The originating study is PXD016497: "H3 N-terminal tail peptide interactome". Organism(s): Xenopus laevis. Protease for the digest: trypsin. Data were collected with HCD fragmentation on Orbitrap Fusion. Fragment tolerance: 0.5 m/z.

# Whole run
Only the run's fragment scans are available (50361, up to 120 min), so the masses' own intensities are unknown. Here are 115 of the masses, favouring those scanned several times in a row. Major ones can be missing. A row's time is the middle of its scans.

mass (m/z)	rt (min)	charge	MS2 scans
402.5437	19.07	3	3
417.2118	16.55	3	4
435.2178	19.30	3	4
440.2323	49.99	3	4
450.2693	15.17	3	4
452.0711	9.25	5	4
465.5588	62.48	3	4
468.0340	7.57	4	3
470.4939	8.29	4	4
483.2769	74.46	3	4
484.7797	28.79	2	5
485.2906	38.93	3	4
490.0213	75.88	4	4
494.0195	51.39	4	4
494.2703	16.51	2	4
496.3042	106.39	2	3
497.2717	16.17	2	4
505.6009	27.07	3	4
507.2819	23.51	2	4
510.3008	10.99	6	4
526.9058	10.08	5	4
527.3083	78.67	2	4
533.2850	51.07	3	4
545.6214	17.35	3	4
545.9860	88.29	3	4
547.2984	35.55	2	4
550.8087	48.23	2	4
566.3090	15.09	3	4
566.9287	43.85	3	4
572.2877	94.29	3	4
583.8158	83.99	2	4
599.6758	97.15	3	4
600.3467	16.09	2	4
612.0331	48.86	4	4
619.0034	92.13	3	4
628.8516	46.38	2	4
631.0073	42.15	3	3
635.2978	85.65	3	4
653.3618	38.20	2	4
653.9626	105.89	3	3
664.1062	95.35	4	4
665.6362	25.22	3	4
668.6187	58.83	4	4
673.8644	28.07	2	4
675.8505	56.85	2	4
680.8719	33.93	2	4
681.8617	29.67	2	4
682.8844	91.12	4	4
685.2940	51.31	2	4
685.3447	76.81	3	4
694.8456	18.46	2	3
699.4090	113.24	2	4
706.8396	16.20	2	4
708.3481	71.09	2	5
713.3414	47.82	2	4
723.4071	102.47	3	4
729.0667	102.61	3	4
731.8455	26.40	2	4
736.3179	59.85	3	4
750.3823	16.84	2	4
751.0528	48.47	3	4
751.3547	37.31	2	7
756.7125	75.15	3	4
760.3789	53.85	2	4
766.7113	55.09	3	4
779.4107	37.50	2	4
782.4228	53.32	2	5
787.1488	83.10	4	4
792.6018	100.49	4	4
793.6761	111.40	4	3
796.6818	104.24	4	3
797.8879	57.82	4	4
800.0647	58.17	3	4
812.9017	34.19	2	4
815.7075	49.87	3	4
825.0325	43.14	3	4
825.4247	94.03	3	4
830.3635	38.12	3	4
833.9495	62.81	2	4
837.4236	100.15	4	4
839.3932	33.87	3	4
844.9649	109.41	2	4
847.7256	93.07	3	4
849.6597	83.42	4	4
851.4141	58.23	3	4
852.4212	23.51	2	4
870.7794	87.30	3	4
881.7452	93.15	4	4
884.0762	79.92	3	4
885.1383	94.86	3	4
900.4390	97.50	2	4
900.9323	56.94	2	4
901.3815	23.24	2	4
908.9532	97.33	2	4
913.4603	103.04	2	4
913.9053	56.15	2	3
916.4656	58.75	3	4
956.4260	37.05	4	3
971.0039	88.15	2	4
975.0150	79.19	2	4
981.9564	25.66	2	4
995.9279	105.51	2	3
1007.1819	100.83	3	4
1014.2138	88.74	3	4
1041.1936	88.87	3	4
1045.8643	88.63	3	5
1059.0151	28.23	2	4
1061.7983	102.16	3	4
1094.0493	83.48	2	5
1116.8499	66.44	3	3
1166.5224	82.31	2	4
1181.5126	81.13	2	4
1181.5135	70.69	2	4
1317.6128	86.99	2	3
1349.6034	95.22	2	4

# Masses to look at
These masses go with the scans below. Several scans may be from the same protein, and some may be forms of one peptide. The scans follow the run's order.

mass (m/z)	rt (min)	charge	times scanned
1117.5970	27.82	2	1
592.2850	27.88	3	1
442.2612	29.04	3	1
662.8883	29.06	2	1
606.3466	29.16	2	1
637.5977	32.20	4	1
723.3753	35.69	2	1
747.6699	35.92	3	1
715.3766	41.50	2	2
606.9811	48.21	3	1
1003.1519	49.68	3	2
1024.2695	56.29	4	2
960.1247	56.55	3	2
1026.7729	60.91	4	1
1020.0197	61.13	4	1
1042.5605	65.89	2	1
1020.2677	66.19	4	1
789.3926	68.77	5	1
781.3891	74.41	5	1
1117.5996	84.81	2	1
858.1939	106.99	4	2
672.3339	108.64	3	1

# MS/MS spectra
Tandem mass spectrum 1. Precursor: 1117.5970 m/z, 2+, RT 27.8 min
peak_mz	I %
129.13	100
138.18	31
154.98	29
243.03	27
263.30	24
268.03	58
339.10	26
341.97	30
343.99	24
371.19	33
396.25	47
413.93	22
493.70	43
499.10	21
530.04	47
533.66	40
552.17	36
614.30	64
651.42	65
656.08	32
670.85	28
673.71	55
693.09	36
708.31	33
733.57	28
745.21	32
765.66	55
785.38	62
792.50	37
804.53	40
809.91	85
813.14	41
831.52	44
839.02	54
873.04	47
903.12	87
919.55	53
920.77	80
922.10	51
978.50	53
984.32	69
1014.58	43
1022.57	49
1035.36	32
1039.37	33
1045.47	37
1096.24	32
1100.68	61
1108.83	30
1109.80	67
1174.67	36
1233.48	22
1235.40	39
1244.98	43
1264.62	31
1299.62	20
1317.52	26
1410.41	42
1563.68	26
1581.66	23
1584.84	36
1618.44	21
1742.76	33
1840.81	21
Sequence: GPLKPSAGPGGGGTQTQQINQLK, probable
Explained peaks:
1100.68: y9
792.50: y16^2
984.32: y20^2
154.98: b2
396.25: b4
651.42: b7
708.31: b8
919.55: b11
129.13: y1-H2O
1108.83: p-H2O^2

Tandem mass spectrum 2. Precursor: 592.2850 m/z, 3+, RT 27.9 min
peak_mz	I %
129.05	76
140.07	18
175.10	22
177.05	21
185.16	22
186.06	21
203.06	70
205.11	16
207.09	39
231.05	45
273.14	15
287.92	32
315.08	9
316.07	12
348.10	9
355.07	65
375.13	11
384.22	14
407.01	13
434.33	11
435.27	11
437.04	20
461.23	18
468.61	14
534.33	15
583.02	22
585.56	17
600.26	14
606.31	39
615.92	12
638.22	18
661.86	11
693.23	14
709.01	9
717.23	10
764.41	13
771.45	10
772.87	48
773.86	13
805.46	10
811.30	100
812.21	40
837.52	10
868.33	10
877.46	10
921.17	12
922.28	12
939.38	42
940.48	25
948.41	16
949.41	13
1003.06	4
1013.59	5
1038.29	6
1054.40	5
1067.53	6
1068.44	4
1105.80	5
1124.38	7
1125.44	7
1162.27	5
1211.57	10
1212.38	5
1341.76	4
Sequence: TEGFESGKQPNYYVR, confident
Explained peaks:
175.10: y1
437.04: y3
600.26: y4
811.30: y6
939.38: y7
1067.53: y8
534.33: y8^2
1124.38: y9
1211.57: y10
606.31: y10^2
772.87: y13^2
837.52: y14^2
231.05: b2
287.92: b3
355.07: b7^2
661.86: y11-H2O^2
203.06: a2
812.21: y6 isotope
940.48: y7 isotope
1068.44: y8 isotope
1212.38: y10 isotope

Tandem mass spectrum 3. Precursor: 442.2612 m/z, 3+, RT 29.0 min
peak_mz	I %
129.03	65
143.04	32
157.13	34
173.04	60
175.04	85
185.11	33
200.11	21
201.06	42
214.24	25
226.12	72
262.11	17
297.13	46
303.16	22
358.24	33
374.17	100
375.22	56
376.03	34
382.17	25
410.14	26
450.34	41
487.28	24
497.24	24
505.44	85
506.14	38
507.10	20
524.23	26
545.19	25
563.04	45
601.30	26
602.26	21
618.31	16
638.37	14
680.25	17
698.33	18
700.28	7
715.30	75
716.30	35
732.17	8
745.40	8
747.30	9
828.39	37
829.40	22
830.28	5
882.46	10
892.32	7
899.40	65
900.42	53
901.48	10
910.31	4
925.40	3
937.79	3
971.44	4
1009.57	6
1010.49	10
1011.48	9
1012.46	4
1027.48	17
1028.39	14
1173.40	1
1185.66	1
Sequence: LSPQALNNIAKR, confident
Explained peaks:
175.04: y1
303.16: y2
374.17: y3
487.28: y4
601.30: y5
715.30: y6
358.24: y6^2
828.39: y7
899.40: y8
450.34: y8^2
1027.48: y9
563.04: y10^2
201.06: b2
497.24: b5
157.13: y1-H2O
698.33: y6-NH3
882.46: y8-NH3
1009.57: y9-H2O
1010.49: y9-NH3
173.04: a2
716.30: y6 isotope
829.40: y7 isotope

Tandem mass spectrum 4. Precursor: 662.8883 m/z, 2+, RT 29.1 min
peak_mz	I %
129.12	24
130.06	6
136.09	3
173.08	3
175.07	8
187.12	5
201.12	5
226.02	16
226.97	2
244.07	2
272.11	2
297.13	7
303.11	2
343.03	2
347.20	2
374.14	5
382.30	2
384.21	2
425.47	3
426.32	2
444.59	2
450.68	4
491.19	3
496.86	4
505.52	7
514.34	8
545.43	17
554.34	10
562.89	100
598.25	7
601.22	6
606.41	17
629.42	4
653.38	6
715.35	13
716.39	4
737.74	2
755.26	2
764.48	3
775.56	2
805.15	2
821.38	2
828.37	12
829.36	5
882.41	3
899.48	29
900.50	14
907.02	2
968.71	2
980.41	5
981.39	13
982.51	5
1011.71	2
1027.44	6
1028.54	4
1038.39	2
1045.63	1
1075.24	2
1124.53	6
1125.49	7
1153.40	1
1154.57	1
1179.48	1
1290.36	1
The same neutral mass as scan 3, in a different charge state and at about the same time. Shared peaks include scan 3's y2, y3, y5, y6, y7, y8, y9 and y10^2.
Sequence: LSPQALNNIAKR, confident
Explained peaks:
175.07: y1
303.11: y2
374.14: y3
601.22: y5
715.35: y6
828.37: y7
899.48: y8
1027.44: y9
514.34: y9^2
1124.53: y10
562.89: y10^2
606.41: y11^2
201.12: b2
882.41: y8-NH3
821.38: b8-NH3
173.08: a2
716.39: y6 isotope
829.36: y7 isotope
900.50: y8 isotope
1028.54: y9 isotope

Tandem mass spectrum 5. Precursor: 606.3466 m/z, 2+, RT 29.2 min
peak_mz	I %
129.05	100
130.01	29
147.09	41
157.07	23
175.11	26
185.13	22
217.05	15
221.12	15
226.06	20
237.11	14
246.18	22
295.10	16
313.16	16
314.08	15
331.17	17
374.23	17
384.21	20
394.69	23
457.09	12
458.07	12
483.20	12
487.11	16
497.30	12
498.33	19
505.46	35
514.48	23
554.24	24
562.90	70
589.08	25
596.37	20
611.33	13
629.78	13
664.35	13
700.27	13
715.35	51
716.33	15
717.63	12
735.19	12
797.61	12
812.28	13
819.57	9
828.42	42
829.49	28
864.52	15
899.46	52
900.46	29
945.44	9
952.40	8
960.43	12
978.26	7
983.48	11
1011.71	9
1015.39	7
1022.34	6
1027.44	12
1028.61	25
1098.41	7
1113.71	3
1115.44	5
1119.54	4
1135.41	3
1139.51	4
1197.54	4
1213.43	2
Against scan 3, the neutral mass is about 113.08 Da lighter. The peaks in common include that scan's y1, y3, y4, y6, y7, y8, y9 and y10^2. Shifted by that mass: scan 3's b5 to 384.21 (b4 here).
Sequence: SPQALNNIAKR, confident
Explained peaks:
175.11: y1
374.23: y3
487.11: y4
715.35: y6
828.42: y7
899.46: y8
1027.44: y9
514.48: y9^2
562.90: y10^2
185.13: b2
313.16: b3
384.21: b4
497.30: b5
611.33: b6
295.10: b3-H2O
157.07: a2 or y1-H2O
716.33: y6 isotope
829.49: y7 isotope
900.46: y8 isotope

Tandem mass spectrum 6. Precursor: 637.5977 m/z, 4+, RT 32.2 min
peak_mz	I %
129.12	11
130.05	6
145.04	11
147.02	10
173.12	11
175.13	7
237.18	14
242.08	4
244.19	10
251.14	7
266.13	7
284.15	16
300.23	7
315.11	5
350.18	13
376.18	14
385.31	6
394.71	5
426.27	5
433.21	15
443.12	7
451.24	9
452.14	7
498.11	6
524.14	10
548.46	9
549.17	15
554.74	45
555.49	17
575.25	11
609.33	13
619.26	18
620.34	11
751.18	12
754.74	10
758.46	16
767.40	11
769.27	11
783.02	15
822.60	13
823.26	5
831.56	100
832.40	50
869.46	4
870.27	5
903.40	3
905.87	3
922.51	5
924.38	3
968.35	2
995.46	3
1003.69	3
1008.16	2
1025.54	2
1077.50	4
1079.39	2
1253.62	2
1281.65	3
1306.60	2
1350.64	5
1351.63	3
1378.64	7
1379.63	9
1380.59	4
Sequence: TAAAQVGTSVPGSNTQNRPIITVHK, confident
Explained peaks:
147.02: y1
284.15: y2
1077.50: y9
1306.60: y11
754.74: y13^2
783.02: y14^2
831.56: y15^2
554.74: y15^3
924.38: y17^2
1003.69: y19^2
173.12: b2
244.19: b3
315.11: b4
443.12: b5
129.12: y1-H2O
266.13: y2-H2O
822.60: y15-H2O^2
426.27: b5-NH3
524.14: b6-H2O
869.46: b10-NH3
555.49: b13-H2O^2
145.04: a2

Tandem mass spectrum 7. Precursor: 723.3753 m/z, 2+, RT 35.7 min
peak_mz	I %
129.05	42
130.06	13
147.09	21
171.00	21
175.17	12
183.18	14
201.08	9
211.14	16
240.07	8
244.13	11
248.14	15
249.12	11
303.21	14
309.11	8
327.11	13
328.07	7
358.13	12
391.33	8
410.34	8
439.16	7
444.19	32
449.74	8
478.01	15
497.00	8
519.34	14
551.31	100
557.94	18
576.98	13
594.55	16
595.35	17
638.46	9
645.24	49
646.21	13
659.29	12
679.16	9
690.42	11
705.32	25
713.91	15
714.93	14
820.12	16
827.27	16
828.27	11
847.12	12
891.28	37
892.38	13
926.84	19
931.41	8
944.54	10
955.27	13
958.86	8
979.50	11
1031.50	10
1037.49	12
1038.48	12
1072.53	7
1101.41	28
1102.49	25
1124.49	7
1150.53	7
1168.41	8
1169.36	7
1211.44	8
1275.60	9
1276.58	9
Sequence: VASSPIM[Oxidation]VSNPATR, confident
Explained peaks:
444.19: y4
645.24: y6
891.28: y8
1101.41: y10
551.31: y10^2
1275.60: y12
638.46: y12^2
171.00: b2
240.07: b3-H2O
327.11: b4-H2O
646.21: y6 isotope
892.38: y8 isotope
1276.58: y12 isotope

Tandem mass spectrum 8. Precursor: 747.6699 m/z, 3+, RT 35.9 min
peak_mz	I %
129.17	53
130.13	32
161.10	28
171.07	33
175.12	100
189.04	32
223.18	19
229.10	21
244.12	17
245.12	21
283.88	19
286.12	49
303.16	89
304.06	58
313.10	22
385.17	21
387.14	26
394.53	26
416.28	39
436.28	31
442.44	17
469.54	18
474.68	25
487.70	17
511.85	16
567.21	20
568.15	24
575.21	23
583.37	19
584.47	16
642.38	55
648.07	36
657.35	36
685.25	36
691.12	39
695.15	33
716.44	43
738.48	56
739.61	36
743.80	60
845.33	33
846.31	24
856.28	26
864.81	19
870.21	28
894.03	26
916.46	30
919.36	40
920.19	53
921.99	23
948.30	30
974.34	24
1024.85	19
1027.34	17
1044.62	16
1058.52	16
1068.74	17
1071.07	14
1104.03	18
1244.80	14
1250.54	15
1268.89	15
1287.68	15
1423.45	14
Sequence: TSDVTSTKGNEFEDYC[Trioxidation]LKR, probable
Explained peaks:
175.12: y1
303.16: y2
416.28: y3
567.21: y4
845.33: y6
974.34: y7
1250.54: y9
474.68: y11^3
920.19: y15^2
1027.34: y17^2
685.25: y17^3
189.04: b2
171.07: b2-H2O
385.17: b4-H2O
1024.85: b18-H2O^2
161.10: a2
286.12: y2-NH3 or b3-H2O

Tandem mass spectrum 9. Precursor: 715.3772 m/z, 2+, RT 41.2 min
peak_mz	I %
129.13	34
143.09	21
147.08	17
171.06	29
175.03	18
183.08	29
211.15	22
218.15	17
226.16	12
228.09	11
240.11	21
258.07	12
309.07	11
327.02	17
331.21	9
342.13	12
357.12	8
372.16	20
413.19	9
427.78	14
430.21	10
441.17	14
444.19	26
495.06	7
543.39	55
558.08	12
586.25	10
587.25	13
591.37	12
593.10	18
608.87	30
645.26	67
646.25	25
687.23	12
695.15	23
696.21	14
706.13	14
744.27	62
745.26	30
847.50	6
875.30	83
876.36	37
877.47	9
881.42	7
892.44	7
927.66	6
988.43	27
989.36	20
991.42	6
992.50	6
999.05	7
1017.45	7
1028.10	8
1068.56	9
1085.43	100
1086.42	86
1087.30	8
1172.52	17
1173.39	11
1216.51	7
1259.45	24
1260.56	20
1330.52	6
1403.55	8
Against scan 7, the neutral mass is about 16.00 Da lighter. Shared peaks include that scan's b2, y4 and y6. Shifted by that mass, divided by the ion's charge: that scan's y8 to 875.30, y10 to 1085.43, y10^2 to 543.39, y12 to 1259.45.
Sequence: VASSPIMVSNPATR, confident
Explained peaks:
175.03: y1
444.19: y4
558.08: y5
645.26: y6
744.27: y7
875.30: y8
988.43: y9
1085.43: y10
543.39: y10^2
1172.52: y11
587.25: y11^2
1259.45: y12
1330.52: y13
171.06: b2
258.07: b3
1068.56: y10-NH3
240.11: b3-H2O
327.02: b4-H2O
143.09: a2
706.13: p-H2O^2
646.25: y6 isotope
745.26: y7 isotope
876.36: y8 isotope
989.36: y9 isotope
1086.42: y10 isotope
1173.39: y11 isotope
1260.56: y12 isotope

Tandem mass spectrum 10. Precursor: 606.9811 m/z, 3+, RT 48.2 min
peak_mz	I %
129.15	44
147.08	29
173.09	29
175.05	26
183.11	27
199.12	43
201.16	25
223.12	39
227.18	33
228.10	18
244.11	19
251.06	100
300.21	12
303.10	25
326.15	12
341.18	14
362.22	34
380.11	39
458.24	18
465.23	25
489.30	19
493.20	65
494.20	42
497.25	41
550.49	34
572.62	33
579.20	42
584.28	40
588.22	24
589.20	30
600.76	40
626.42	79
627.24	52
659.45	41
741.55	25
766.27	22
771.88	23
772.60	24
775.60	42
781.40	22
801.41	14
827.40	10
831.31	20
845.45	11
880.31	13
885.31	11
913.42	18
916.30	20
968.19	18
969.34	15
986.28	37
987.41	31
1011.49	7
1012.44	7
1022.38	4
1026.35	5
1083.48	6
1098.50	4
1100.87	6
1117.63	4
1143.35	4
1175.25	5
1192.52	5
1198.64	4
Sequence: KELSWLDDLMPESKK, confident
Explained peaks:
147.08: y1
362.22: y3
588.22: y5
781.40: y13^2
458.24: b4
129.15: y1-H2O
465.23: y8-H2O^2
1083.48: b9-NH3
772.60: y13-H2O^2 or b13^2

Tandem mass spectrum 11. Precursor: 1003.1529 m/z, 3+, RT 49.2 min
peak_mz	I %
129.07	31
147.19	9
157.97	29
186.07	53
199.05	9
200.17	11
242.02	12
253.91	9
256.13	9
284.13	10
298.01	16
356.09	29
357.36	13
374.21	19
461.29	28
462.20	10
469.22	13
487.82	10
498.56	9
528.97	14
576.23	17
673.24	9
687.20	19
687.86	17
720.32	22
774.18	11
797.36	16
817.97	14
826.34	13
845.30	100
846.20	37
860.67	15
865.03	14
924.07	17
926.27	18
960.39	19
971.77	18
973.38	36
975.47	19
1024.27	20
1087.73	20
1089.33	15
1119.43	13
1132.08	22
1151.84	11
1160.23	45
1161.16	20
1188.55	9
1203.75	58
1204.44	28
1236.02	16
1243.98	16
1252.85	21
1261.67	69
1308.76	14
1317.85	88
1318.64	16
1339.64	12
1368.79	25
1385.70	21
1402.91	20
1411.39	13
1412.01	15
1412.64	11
Sequence: NASTINSGSQQ[Deamidated]QAQSMSSIIKPGDDWKK, unlikely / NASTINSGSQQQAQ[Deamidated]SMSSIIKPGDDWKK, unlikely / NASTINSGSQ[Deamidated]QQAQSMSSIIKPGDDWKK, unlikely / NASTIN[Deamidated]SGSQQQAQSMSSIIKPGDDWKK, unlikely
The peaks do not settle the modification site.
Explained peaks for the first candidate:
147.19: y1
461.29: y3
576.23: y4
845.30: y7
973.38: y8
860.67: y15^2
1132.08: y20^2
1160.23: y21^2
774.18: y21^3
1203.75: y22^2
1317.85: y24^2
1412.01: y26^2
186.07: b2
374.21: b4
960.39: b10
1089.33: b11
817.97: b16^2
129.07: y1-H2O
673.24: y5-H2O
1308.76: y24-H2O^2
256.13: b3-NH3
356.09: b4-H2O
469.22: b5-H2O
157.97: a2
462.20: y3 isotope
846.20: y7 isotope

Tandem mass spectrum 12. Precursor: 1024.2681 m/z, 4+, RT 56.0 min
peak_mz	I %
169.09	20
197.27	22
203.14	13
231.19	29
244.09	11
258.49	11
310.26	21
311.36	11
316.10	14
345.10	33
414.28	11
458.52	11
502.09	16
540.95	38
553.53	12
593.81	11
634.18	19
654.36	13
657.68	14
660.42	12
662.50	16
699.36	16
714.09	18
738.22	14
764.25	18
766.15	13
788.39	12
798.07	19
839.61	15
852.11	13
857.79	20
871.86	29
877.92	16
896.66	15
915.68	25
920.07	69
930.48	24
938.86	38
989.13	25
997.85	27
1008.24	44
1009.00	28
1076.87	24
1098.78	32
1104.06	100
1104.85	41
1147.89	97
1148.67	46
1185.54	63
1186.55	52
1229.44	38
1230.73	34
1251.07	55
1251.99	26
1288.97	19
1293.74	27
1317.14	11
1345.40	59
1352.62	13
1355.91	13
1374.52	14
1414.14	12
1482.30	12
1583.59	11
Sequence: TENPVLM[Oxidation]GMSSQNGQLRGPLKPSAGPGGGGTQTQQINQLK as its M+1 isotope, unlikely / TENPVLM[Oxidation]GMSSQN[Deamidated]GQLRGPLKPSAGPGGGGTQTQQINQLK, unlikely / TENPVLM[Oxidation]GMSSQNGQ[Deamidated]LRGPLKPSAGPGGGGTQTQQINQLK, unlikely / TENPVLMGM[Oxidation]SSQNGQLRGPLKPSAGPGGGGTQ[Deamidated]TQQINQLK, unlikely
Explained peaks for the first candidate:
502.09: y4
1583.59: y16
920.07: y19^2
877.92: y26^3
231.19: b2
345.10: b3
654.36: b6
930.48: b17^2
203.14: a2

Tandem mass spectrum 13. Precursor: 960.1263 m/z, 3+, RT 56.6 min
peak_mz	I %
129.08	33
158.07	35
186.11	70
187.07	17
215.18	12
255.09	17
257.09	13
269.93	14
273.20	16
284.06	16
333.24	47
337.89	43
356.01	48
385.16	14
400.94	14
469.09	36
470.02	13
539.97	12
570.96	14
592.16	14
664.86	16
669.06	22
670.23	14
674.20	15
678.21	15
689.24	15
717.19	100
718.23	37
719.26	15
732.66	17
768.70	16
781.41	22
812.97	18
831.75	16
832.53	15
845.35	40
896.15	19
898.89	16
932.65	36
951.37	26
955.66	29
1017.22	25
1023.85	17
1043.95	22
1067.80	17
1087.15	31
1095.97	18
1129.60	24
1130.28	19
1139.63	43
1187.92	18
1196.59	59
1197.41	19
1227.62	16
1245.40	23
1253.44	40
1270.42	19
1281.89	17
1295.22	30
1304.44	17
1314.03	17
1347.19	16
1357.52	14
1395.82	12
Sequence: NASTINSGSQQQAQSMSSIIKPGDDWK, confident
Explained peaks:
333.24: y2
717.19: y6
845.35: y7
1245.40: y11
732.66: y13^2
831.75: y15^2
896.15: y16^2
1023.85: y18^2
1067.80: y19^2
1095.97: y20^2
1139.63: y21^2
1196.59: y22^2
1253.44: y23^2
1347.19: y25^2
186.11: b2
273.20: b3
1130.28: b22^2
129.08: y1-H2O
1227.62: y11-H2O
1087.15: y20-H2O^2
255.09: b3-H2O
356.01: b4-H2O
469.09: b5-H2O
158.07: a2
470.02: b5-H2O isotope
718.23: y6 isotope

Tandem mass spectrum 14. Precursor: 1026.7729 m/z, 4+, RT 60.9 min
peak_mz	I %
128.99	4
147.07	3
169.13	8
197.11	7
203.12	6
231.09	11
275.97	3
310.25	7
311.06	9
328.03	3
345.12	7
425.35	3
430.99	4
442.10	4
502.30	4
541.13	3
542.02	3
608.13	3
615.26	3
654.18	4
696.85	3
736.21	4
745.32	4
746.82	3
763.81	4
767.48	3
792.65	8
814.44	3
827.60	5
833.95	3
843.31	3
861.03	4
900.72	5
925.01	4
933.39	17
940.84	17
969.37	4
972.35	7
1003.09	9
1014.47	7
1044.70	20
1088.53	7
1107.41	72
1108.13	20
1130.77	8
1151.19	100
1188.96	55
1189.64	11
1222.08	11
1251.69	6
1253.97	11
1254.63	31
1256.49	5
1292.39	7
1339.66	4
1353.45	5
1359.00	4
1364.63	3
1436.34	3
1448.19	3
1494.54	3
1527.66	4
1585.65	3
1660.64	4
Sequence: TENPVLMGMSSQNGQLRGPLKPNAGPGGGGTQTQQINQLK, probable
Explained peaks:
147.07: y1
502.30: y4
615.26: y5
972.35: y8
792.65: y16^2
933.39: y19^2
1044.70: y31^3
1660.64: y33^2
1107.41: y33^3
1151.19: y34^3
1188.96: y35^3
1222.08: y36^3
1253.97: y37^3
231.09: b2
345.12: b3
442.10: b4
541.13: b5
654.18: b6
128.99: y1-H2O
767.48: b7-H2O
203.12: a2
814.44: a8

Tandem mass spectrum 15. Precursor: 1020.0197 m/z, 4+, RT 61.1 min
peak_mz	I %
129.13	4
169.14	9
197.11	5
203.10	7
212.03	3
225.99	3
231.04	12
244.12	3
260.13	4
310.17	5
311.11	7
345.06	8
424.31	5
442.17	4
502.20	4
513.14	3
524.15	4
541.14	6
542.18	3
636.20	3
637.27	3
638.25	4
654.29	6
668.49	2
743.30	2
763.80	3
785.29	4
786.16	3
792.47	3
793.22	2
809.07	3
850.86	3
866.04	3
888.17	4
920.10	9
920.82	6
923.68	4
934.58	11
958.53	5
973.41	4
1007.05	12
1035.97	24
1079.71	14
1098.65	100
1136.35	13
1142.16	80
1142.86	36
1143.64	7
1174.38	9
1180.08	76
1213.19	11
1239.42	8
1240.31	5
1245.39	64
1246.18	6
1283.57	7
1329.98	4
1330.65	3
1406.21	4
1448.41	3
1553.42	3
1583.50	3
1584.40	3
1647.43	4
Sequence: TENPVLMGMSSQNGQLRGPLKPSAGPGGGGTQTQQINQLK, probable
Explained peaks:
260.13: y2
502.20: y4
743.30: y6
763.80: y15^2
792.47: y16^2
920.10: y19^2
1098.65: y33^3
1142.16: y34^3
1180.08: y35^3
1245.39: y37^3
231.04: b2
345.06: b3
442.17: b4
541.14: b5
654.29: b6
785.29: b7
973.41: b9
129.13: y1-H2O
524.15: b5-NH3
636.20: b6-H2O
934.58: b29-H2O^3
203.10: a2
1035.97: b32^3 or y31^3
1079.71: y32^3 or y22-H2O^2
1136.35: y34-NH3^3 or y34-H2O^3
542.18: b5 isotope

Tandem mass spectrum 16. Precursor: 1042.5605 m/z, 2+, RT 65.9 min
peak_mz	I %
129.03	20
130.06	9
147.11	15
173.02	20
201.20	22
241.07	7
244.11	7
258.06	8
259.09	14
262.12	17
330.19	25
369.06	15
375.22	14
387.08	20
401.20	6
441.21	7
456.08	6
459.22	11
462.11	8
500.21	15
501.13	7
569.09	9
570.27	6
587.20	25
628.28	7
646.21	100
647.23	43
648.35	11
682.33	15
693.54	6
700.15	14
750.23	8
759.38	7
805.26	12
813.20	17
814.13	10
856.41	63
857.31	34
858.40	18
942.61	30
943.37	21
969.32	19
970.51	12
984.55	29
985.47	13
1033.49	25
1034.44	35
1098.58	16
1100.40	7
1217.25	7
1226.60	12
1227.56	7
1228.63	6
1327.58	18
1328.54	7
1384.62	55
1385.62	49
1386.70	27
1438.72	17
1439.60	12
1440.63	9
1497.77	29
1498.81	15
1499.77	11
Sequence: SIEEQLGTEIKPIPSSIDK, confident
Explained peaks:
147.11: y1
262.12: y2
375.22: y3
462.11: y4
646.21: y6
759.38: y7
856.41: y8
984.55: y9
1226.60: y11
1327.58: y12
1384.62: y13
1497.77: y14
942.61: y17^2
201.20: b2
330.19: b3
459.22: b4
587.20: b5
700.15: b6
858.40: b8
1100.40: b10
1438.72: b13
129.03: y1-H2O
244.11: y2-H2O
628.28: y6-H2O
441.21: b4-H2O
569.09: b5-H2O
682.33: b6-H2O
173.02: a2
1033.49: p-H2O^2
1034.44: p-NH3^2
647.23: y6 isotope
857.31: y8 isotope
985.47: y9 isotope
1227.56: y11 isotope
1328.54: y12 isotope
1385.62: y13 isotope
1439.60: b13 isotope
1498.81: y14 isotope

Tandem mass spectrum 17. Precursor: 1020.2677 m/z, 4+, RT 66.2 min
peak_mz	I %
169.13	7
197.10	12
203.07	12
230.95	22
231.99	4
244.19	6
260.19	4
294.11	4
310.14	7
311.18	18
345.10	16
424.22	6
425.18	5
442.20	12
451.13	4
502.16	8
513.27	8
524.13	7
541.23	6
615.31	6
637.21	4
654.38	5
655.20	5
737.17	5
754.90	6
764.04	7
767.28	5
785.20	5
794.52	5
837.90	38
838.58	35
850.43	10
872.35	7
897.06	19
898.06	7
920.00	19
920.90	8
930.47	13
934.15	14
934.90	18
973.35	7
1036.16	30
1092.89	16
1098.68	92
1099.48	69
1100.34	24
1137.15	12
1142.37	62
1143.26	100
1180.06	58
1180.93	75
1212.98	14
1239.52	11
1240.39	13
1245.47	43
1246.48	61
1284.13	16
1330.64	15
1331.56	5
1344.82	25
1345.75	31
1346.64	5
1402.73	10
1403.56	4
Against scan 15, the neutral mass is about 0.99 Da heavier. The peaks in common include that scan's y2, y4, y15^2, y19^2, y33^3, y34^3, y35^3 and y37^3.
Sequence: TENPVLMGMSSQN[Deamidated]GQLRGPLKPSAGPGGGGTQTQQINQLK, likely / TENPVLMGMSSQ[Deamidated]NGQLRGPLKPSAGPGGGGTQTQQINQLK, unlikely
The peaks do not settle the modification site.
Explained peaks for the first candidate:
260.19: y2
502.16: y4
615.31: y5
764.04: y15^2
920.00: y19^2
1402.73: y28^2
1098.68: y33^3
1142.37: y34^3
1180.06: y35^3
1245.47: y37^3
230.95: b2
345.10: b3
442.20: b4
541.23: b5
654.38: b6
785.20: b7
973.35: b9
424.22: b4-H2O
524.13: b5-NH3
637.21: b6-NH3
767.28: b7-H2O
203.07: a2
897.06: y27^3 or b27-H2O^3
1036.16: y31^3 or b32^3
1212.98: b23^2 or y36^3
1344.82: y27^2 or b27-H2O^2

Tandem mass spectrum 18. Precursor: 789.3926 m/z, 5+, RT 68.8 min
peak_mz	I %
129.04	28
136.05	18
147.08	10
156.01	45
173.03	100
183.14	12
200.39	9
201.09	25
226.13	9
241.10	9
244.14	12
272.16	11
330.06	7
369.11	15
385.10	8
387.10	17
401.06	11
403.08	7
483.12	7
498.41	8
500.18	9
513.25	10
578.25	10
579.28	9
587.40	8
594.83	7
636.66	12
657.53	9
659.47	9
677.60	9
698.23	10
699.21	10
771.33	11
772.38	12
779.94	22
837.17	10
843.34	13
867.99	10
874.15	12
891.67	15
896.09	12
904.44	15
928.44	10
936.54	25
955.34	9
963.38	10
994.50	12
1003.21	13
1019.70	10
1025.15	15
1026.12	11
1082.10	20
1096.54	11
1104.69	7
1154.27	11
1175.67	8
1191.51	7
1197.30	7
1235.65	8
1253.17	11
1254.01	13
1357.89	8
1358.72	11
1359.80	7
Relative to scan 16, this peptide measures about 1858.82 Da heavier. Shared peaks include scan 16's b2, b3 and b5.
Sequence: SIEEQLGTEIKPIPSSIDKNLYVAEYHSESGEN[Deamidated]KH, likely
Explained peaks:
156.01: y1
513.25: y9^2
594.83: y10^2
659.47: y11^2
1253.17: y22^2
201.09: b2
330.06: b3
587.40: b5
183.14: b2-H2O
173.03: a2
136.05: imm(Y)

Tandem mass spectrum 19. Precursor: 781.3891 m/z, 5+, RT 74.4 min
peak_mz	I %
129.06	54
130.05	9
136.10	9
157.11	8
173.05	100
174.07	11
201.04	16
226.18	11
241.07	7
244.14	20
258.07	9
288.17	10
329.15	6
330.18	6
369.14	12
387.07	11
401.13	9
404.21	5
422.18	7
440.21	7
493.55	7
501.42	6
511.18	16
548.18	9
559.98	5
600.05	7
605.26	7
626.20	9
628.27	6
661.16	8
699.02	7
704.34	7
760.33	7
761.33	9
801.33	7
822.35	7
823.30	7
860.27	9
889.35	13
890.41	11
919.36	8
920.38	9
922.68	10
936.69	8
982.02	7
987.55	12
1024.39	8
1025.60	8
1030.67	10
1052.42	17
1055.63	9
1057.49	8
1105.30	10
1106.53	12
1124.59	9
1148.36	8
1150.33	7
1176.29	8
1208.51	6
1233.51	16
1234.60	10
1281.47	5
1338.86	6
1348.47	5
Sequence: SIEEQLGTEIKPIPSSIDKNLYVAEYHSESGEDKP, probable
Explained peaks:
244.14: y2
761.33: y7
1148.36: y10
1348.47: y12
1233.51: y22^2
860.27: y23^3
1106.53: y30^3
201.04: b2
330.18: b3
987.55: b9
226.18: y2-H2O
173.05: a2
136.10: imm(Y)

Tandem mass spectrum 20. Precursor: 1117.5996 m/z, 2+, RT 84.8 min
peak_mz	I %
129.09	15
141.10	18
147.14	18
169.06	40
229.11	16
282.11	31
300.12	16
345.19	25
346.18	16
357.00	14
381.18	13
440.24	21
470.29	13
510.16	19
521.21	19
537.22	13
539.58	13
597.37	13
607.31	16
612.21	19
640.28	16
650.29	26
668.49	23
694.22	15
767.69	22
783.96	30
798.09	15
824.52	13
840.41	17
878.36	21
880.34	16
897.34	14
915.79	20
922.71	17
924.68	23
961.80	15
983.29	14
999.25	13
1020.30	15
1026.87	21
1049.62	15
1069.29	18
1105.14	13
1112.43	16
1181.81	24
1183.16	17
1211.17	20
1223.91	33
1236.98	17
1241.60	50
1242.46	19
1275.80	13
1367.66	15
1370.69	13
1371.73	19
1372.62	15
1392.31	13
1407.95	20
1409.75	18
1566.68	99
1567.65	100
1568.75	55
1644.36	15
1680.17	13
Sequence: VESAPALPVEPIENVSASVPTK, probable
Explained peaks:
147.14: y1
345.19: y3
1241.60: y12
1370.69: y13
1566.68: y15
783.96: y15^2
840.41: y16^2
924.68: y18^2
229.11: b2
668.49: b7
129.09: y1-H2O
537.22: b6-H2O
650.29: b7-H2O
640.28: a7
1242.46: y12 isotope
1567.65: y15 isotope

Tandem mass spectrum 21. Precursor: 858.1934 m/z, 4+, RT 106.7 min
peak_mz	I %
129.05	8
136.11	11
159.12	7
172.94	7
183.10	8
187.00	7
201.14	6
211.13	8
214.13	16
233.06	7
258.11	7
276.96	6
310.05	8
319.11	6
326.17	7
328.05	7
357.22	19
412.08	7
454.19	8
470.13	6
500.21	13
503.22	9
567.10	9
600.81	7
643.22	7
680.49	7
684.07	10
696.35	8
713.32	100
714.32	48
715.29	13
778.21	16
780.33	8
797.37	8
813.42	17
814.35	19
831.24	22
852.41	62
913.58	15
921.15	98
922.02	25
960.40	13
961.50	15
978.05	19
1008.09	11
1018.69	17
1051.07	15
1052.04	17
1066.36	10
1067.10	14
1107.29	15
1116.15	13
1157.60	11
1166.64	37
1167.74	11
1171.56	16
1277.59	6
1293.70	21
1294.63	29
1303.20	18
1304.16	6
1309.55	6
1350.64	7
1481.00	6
Sequence: RELLMGIFEM[Oxidation]GWEKPSPIQEESIPIALSGR, probable
Explained peaks:
319.11: y3
503.22: y5
713.32: y7
357.22: y7^2
913.58: y9
1171.56: y11
1309.55: y23^2
643.22: b5
813.42: b7
960.40: b8
1066.36: b18^2
1067.10: b28^3
214.13: y2-H2O
696.35: y7-NH3
129.05: a1
258.11: a2
1293.70: b11 or b22-H2O^2
159.12: imm(W)
714.32: y7 isotope

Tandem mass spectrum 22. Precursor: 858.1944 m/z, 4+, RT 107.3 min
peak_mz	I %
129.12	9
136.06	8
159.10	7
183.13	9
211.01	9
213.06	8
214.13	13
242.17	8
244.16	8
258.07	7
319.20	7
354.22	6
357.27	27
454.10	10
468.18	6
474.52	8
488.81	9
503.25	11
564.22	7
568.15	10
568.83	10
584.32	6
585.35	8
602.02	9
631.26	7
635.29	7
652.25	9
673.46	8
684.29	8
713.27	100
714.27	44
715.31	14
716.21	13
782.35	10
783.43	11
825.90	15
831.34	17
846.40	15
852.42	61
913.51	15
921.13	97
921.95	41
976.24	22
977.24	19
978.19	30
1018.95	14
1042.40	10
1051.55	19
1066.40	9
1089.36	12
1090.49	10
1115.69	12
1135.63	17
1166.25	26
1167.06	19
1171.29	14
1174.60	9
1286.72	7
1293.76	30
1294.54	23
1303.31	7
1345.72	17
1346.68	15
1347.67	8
The same precursor as scan 21. A modification may sit on another residue here, which would move the fragments between the two sites. The peaks in common include that scan's b18^2, y3, y5, y7, y7^2, y9 and y11.
Sequence: RELLM[Oxidation]GIFEMGWEKPSPIQEESIPIALSGR, likely / RELLMGIFEM[Oxidation]GWEKPSPIQEESIPIALSGR, unlikely
The peaks do not settle the modification site.
Explained peaks for the first candidate:
319.20: y3
503.25: y5
713.27: y7
357.27: y7^2
913.51: y9
1042.40: y10
1171.29: y11
488.81: b8^2
673.46: b17^3
1066.40: b18^2
129.12: a1
258.07: a2
631.26: a5
976.24: b8 or y18^2
159.10: imm(W)
714.27: y7 isotope

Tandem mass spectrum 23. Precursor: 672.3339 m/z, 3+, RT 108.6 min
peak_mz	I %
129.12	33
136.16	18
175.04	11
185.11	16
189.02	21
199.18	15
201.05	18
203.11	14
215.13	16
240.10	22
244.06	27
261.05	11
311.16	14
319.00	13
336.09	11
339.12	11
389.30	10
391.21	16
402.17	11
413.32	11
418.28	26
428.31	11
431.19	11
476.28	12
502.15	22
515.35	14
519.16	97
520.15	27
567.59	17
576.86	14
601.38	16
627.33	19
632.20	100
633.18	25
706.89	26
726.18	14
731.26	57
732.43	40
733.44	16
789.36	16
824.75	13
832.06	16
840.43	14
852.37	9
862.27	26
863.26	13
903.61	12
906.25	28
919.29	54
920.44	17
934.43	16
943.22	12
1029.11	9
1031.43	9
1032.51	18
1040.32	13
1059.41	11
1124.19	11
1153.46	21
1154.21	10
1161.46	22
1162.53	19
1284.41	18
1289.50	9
Sequence: MGFNEFKELGMVITGWR, confident
Explained peaks:
175.04: y1
418.28: y3
519.16: y4
632.20: y5
731.26: y6
862.27: y7
919.29: y8
1032.51: y9
1161.46: y10
1289.50: y11
840.43: y14^2
189.02: b2
336.09: b3
726.18: b6
1153.46: b10
1284.41: b11
502.15: y4-NH3
520.15: y4 isotope
633.18: y5 isotope
863.26: y7 isotope
920.44: y8 isotope
1162.53: y10 isotope

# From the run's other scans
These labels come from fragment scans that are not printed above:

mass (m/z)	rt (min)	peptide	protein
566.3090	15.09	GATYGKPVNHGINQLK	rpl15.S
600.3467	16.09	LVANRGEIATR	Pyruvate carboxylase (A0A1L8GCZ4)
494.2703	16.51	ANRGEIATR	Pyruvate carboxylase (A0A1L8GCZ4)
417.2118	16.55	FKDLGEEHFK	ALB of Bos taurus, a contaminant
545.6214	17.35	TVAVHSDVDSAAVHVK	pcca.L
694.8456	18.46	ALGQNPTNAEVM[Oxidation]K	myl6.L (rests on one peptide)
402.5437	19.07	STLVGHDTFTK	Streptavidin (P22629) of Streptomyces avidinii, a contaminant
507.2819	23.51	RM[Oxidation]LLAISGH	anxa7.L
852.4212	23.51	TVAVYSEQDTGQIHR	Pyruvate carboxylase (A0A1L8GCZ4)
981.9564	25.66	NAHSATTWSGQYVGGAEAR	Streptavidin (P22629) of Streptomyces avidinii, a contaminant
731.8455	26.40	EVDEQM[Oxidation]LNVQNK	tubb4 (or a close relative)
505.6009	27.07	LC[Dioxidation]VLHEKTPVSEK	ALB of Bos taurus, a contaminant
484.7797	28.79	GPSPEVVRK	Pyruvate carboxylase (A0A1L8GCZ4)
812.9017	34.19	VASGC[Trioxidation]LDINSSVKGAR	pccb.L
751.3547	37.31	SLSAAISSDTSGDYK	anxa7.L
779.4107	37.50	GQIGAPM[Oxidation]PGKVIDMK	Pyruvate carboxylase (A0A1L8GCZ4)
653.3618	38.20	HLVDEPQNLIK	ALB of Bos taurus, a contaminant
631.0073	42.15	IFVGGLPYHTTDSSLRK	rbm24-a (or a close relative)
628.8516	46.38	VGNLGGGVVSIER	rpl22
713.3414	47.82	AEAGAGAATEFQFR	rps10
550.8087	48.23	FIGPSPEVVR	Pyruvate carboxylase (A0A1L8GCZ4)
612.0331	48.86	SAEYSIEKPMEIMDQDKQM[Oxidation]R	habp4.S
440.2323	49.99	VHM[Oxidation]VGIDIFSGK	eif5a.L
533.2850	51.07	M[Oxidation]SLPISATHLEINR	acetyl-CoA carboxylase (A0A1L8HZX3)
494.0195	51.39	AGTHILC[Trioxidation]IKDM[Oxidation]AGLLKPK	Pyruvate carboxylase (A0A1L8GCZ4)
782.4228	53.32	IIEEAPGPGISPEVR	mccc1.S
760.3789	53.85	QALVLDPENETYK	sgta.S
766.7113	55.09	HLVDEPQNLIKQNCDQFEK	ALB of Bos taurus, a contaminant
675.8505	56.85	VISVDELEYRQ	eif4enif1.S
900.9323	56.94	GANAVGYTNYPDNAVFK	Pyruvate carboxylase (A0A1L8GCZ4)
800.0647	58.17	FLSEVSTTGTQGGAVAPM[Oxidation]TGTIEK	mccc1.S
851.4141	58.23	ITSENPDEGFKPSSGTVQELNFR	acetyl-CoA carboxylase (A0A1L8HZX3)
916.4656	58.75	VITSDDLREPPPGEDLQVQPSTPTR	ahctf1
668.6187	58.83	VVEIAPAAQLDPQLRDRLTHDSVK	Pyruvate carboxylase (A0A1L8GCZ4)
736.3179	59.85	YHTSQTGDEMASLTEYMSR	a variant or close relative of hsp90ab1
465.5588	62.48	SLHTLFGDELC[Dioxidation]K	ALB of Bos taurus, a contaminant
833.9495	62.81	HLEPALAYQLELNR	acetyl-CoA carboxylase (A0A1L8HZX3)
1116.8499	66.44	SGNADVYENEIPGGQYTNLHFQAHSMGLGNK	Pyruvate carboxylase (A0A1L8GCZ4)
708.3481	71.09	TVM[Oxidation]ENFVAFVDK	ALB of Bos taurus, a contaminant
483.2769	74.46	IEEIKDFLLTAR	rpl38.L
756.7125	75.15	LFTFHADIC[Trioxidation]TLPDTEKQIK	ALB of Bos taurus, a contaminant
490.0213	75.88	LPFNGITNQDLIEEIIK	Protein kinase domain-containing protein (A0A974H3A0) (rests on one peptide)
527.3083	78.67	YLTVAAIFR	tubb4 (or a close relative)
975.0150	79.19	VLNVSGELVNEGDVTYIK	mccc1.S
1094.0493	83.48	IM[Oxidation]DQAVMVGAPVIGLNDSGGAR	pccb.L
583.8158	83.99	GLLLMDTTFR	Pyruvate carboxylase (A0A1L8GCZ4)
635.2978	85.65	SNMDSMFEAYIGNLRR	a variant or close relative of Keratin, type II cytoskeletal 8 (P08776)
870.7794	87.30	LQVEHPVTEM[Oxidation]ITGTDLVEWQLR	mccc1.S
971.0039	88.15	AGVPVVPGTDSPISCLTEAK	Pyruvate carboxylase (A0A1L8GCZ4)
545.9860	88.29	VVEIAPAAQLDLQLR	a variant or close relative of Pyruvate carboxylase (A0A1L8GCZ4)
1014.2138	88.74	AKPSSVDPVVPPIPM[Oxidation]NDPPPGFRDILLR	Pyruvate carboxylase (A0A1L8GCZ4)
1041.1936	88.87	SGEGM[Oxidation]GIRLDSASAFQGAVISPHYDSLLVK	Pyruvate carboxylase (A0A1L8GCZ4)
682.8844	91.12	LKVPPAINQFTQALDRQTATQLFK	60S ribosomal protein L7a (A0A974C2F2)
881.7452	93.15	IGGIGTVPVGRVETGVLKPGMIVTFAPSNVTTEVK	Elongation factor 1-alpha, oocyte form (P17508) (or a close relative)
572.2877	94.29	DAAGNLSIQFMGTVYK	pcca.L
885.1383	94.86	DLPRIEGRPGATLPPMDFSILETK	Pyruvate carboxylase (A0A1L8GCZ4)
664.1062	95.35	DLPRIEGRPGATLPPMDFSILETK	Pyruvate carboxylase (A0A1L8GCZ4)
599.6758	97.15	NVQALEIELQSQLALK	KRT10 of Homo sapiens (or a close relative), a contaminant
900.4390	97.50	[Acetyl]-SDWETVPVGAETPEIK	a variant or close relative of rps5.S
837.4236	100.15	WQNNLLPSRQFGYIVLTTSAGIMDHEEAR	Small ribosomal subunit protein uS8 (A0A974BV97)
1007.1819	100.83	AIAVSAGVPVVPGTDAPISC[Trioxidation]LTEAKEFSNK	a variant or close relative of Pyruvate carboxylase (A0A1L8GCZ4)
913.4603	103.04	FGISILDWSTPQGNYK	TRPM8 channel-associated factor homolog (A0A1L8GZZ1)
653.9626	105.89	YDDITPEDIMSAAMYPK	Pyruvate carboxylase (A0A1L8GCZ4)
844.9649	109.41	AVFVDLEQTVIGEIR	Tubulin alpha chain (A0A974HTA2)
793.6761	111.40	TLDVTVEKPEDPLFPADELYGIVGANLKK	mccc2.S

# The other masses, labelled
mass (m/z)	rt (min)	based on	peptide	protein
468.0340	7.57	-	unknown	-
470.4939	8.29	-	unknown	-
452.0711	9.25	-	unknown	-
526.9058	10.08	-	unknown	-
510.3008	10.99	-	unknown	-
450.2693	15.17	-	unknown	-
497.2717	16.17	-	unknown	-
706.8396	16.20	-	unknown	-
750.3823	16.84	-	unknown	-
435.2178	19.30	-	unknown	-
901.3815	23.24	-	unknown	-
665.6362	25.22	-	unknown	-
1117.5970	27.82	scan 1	GPLKPSAGPGGGGTQTQQINQLK	ddx6
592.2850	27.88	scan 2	TEGFESGKQPNYYVR	plin2.L
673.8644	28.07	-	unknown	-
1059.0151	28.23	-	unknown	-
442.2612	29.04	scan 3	LSPQALNNIAKR	sri.L
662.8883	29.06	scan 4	LSPQALNNIAKR	sri.L
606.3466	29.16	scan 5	SPQALNNIAKR	sri.L
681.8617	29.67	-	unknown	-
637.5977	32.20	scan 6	TAAAQVGTSVPGSNTQNRPIITVHK	hcfc1.S
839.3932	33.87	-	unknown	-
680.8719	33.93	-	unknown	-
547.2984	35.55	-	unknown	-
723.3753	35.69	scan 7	VASSPIM[Oxidation]VSNPATR	hcfc1.S
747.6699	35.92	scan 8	TSDVTSTKGNEFEDYC[Trioxidation]LKR	ddx6
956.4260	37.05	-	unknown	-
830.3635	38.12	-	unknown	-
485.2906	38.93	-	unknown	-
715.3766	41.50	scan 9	VASSPIMVSNPATR	hcfc1.S
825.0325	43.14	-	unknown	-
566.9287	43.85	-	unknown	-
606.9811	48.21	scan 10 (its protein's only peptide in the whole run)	KELSWLDDLMPESKK	slc4a7.L (rests on one peptide)
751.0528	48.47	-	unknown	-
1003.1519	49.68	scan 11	NASTINSGSQQ[Deamidated]QAQSMSSIIKPGDDWKK (only a guess)	ddx6, if the peptide is right
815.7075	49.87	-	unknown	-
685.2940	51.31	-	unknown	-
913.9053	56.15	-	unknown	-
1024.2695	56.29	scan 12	TENPVLM[Oxidation]GMSSQNGQLRGPLKPSAGPGGGGTQTQQINQLK as its M+1 isotope (only a guess)	ddx6, if the peptide is right
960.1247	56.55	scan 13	NASTINSGSQQQAQSMSSIIKPGDDWK	ddx6
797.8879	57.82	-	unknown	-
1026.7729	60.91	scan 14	TENPVLMGMSSQNGQLRGPLKPNAGPGGGGTQTQQINQLK	a variant or close relative of ddx6
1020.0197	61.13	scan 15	TENPVLMGMSSQNGQLRGPLKPSAGPGGGGTQTQQINQLK	ddx6
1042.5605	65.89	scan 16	SIEEQLGTEIKPIPSSIDK	ddx6
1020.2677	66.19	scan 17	TENPVLMGMSSQN[Deamidated]GQLRGPLKPSAGPGGGGTQTQQINQLK (uncertain)	ddx6, if the peptide is right
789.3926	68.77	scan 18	SIEEQLGTEIKPIPSSIDKNLYVAEYHSESGEN[Deamidated]KH (uncertain)	a variant or close relative of ddx6, if the peptide is right
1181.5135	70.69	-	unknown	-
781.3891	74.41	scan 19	SIEEQLGTEIKPIPSSIDKNLYVAEYHSESGEDKP	ddx6
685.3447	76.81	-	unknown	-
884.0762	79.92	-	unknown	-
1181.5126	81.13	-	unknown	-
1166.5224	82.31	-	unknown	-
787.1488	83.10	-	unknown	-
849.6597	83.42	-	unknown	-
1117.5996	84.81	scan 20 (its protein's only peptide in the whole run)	VESAPALPVEPIENVSASVPTK	fnbp4.L (rests on one peptide)
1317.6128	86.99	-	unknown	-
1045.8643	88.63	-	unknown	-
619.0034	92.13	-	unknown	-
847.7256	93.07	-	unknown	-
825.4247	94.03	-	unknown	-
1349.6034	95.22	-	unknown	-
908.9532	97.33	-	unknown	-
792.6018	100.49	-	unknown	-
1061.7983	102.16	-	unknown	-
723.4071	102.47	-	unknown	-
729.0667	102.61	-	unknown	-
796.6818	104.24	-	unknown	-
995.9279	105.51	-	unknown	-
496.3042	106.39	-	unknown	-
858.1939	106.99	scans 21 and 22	RELLMGIFEM[Oxidation]GWEKPSPIQEESIPIALSGR	ddx6
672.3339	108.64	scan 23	MGFNEFKELGMVITGWR	sri.L
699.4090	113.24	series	probably an ethoxylated polymer, in a series 44.026 Da apart in neutral mass	-

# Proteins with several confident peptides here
- Scans 1, 8, 13, 14, 15, 16, 19, 21 and 22: 8 peptides of ATP-dependent RNA helicase ddx6 (ddx6, P54824) or of its close relatives. Scans 11, 12, 17 and 18 may belong here too.
- Scans 3, 4, 5 and 23: 3 peptides of LOC100037199 protein (sri.L, A2VDA2). These scans cover residues 88-104 and 134-145 of its 196 residues.
- Scans 6, 7 and 9: 2 peptides of Host cell factor 1 (hcfc1.S, Q640G9). These scans cover residues 591-604 and 608-632 of its 2101 residues.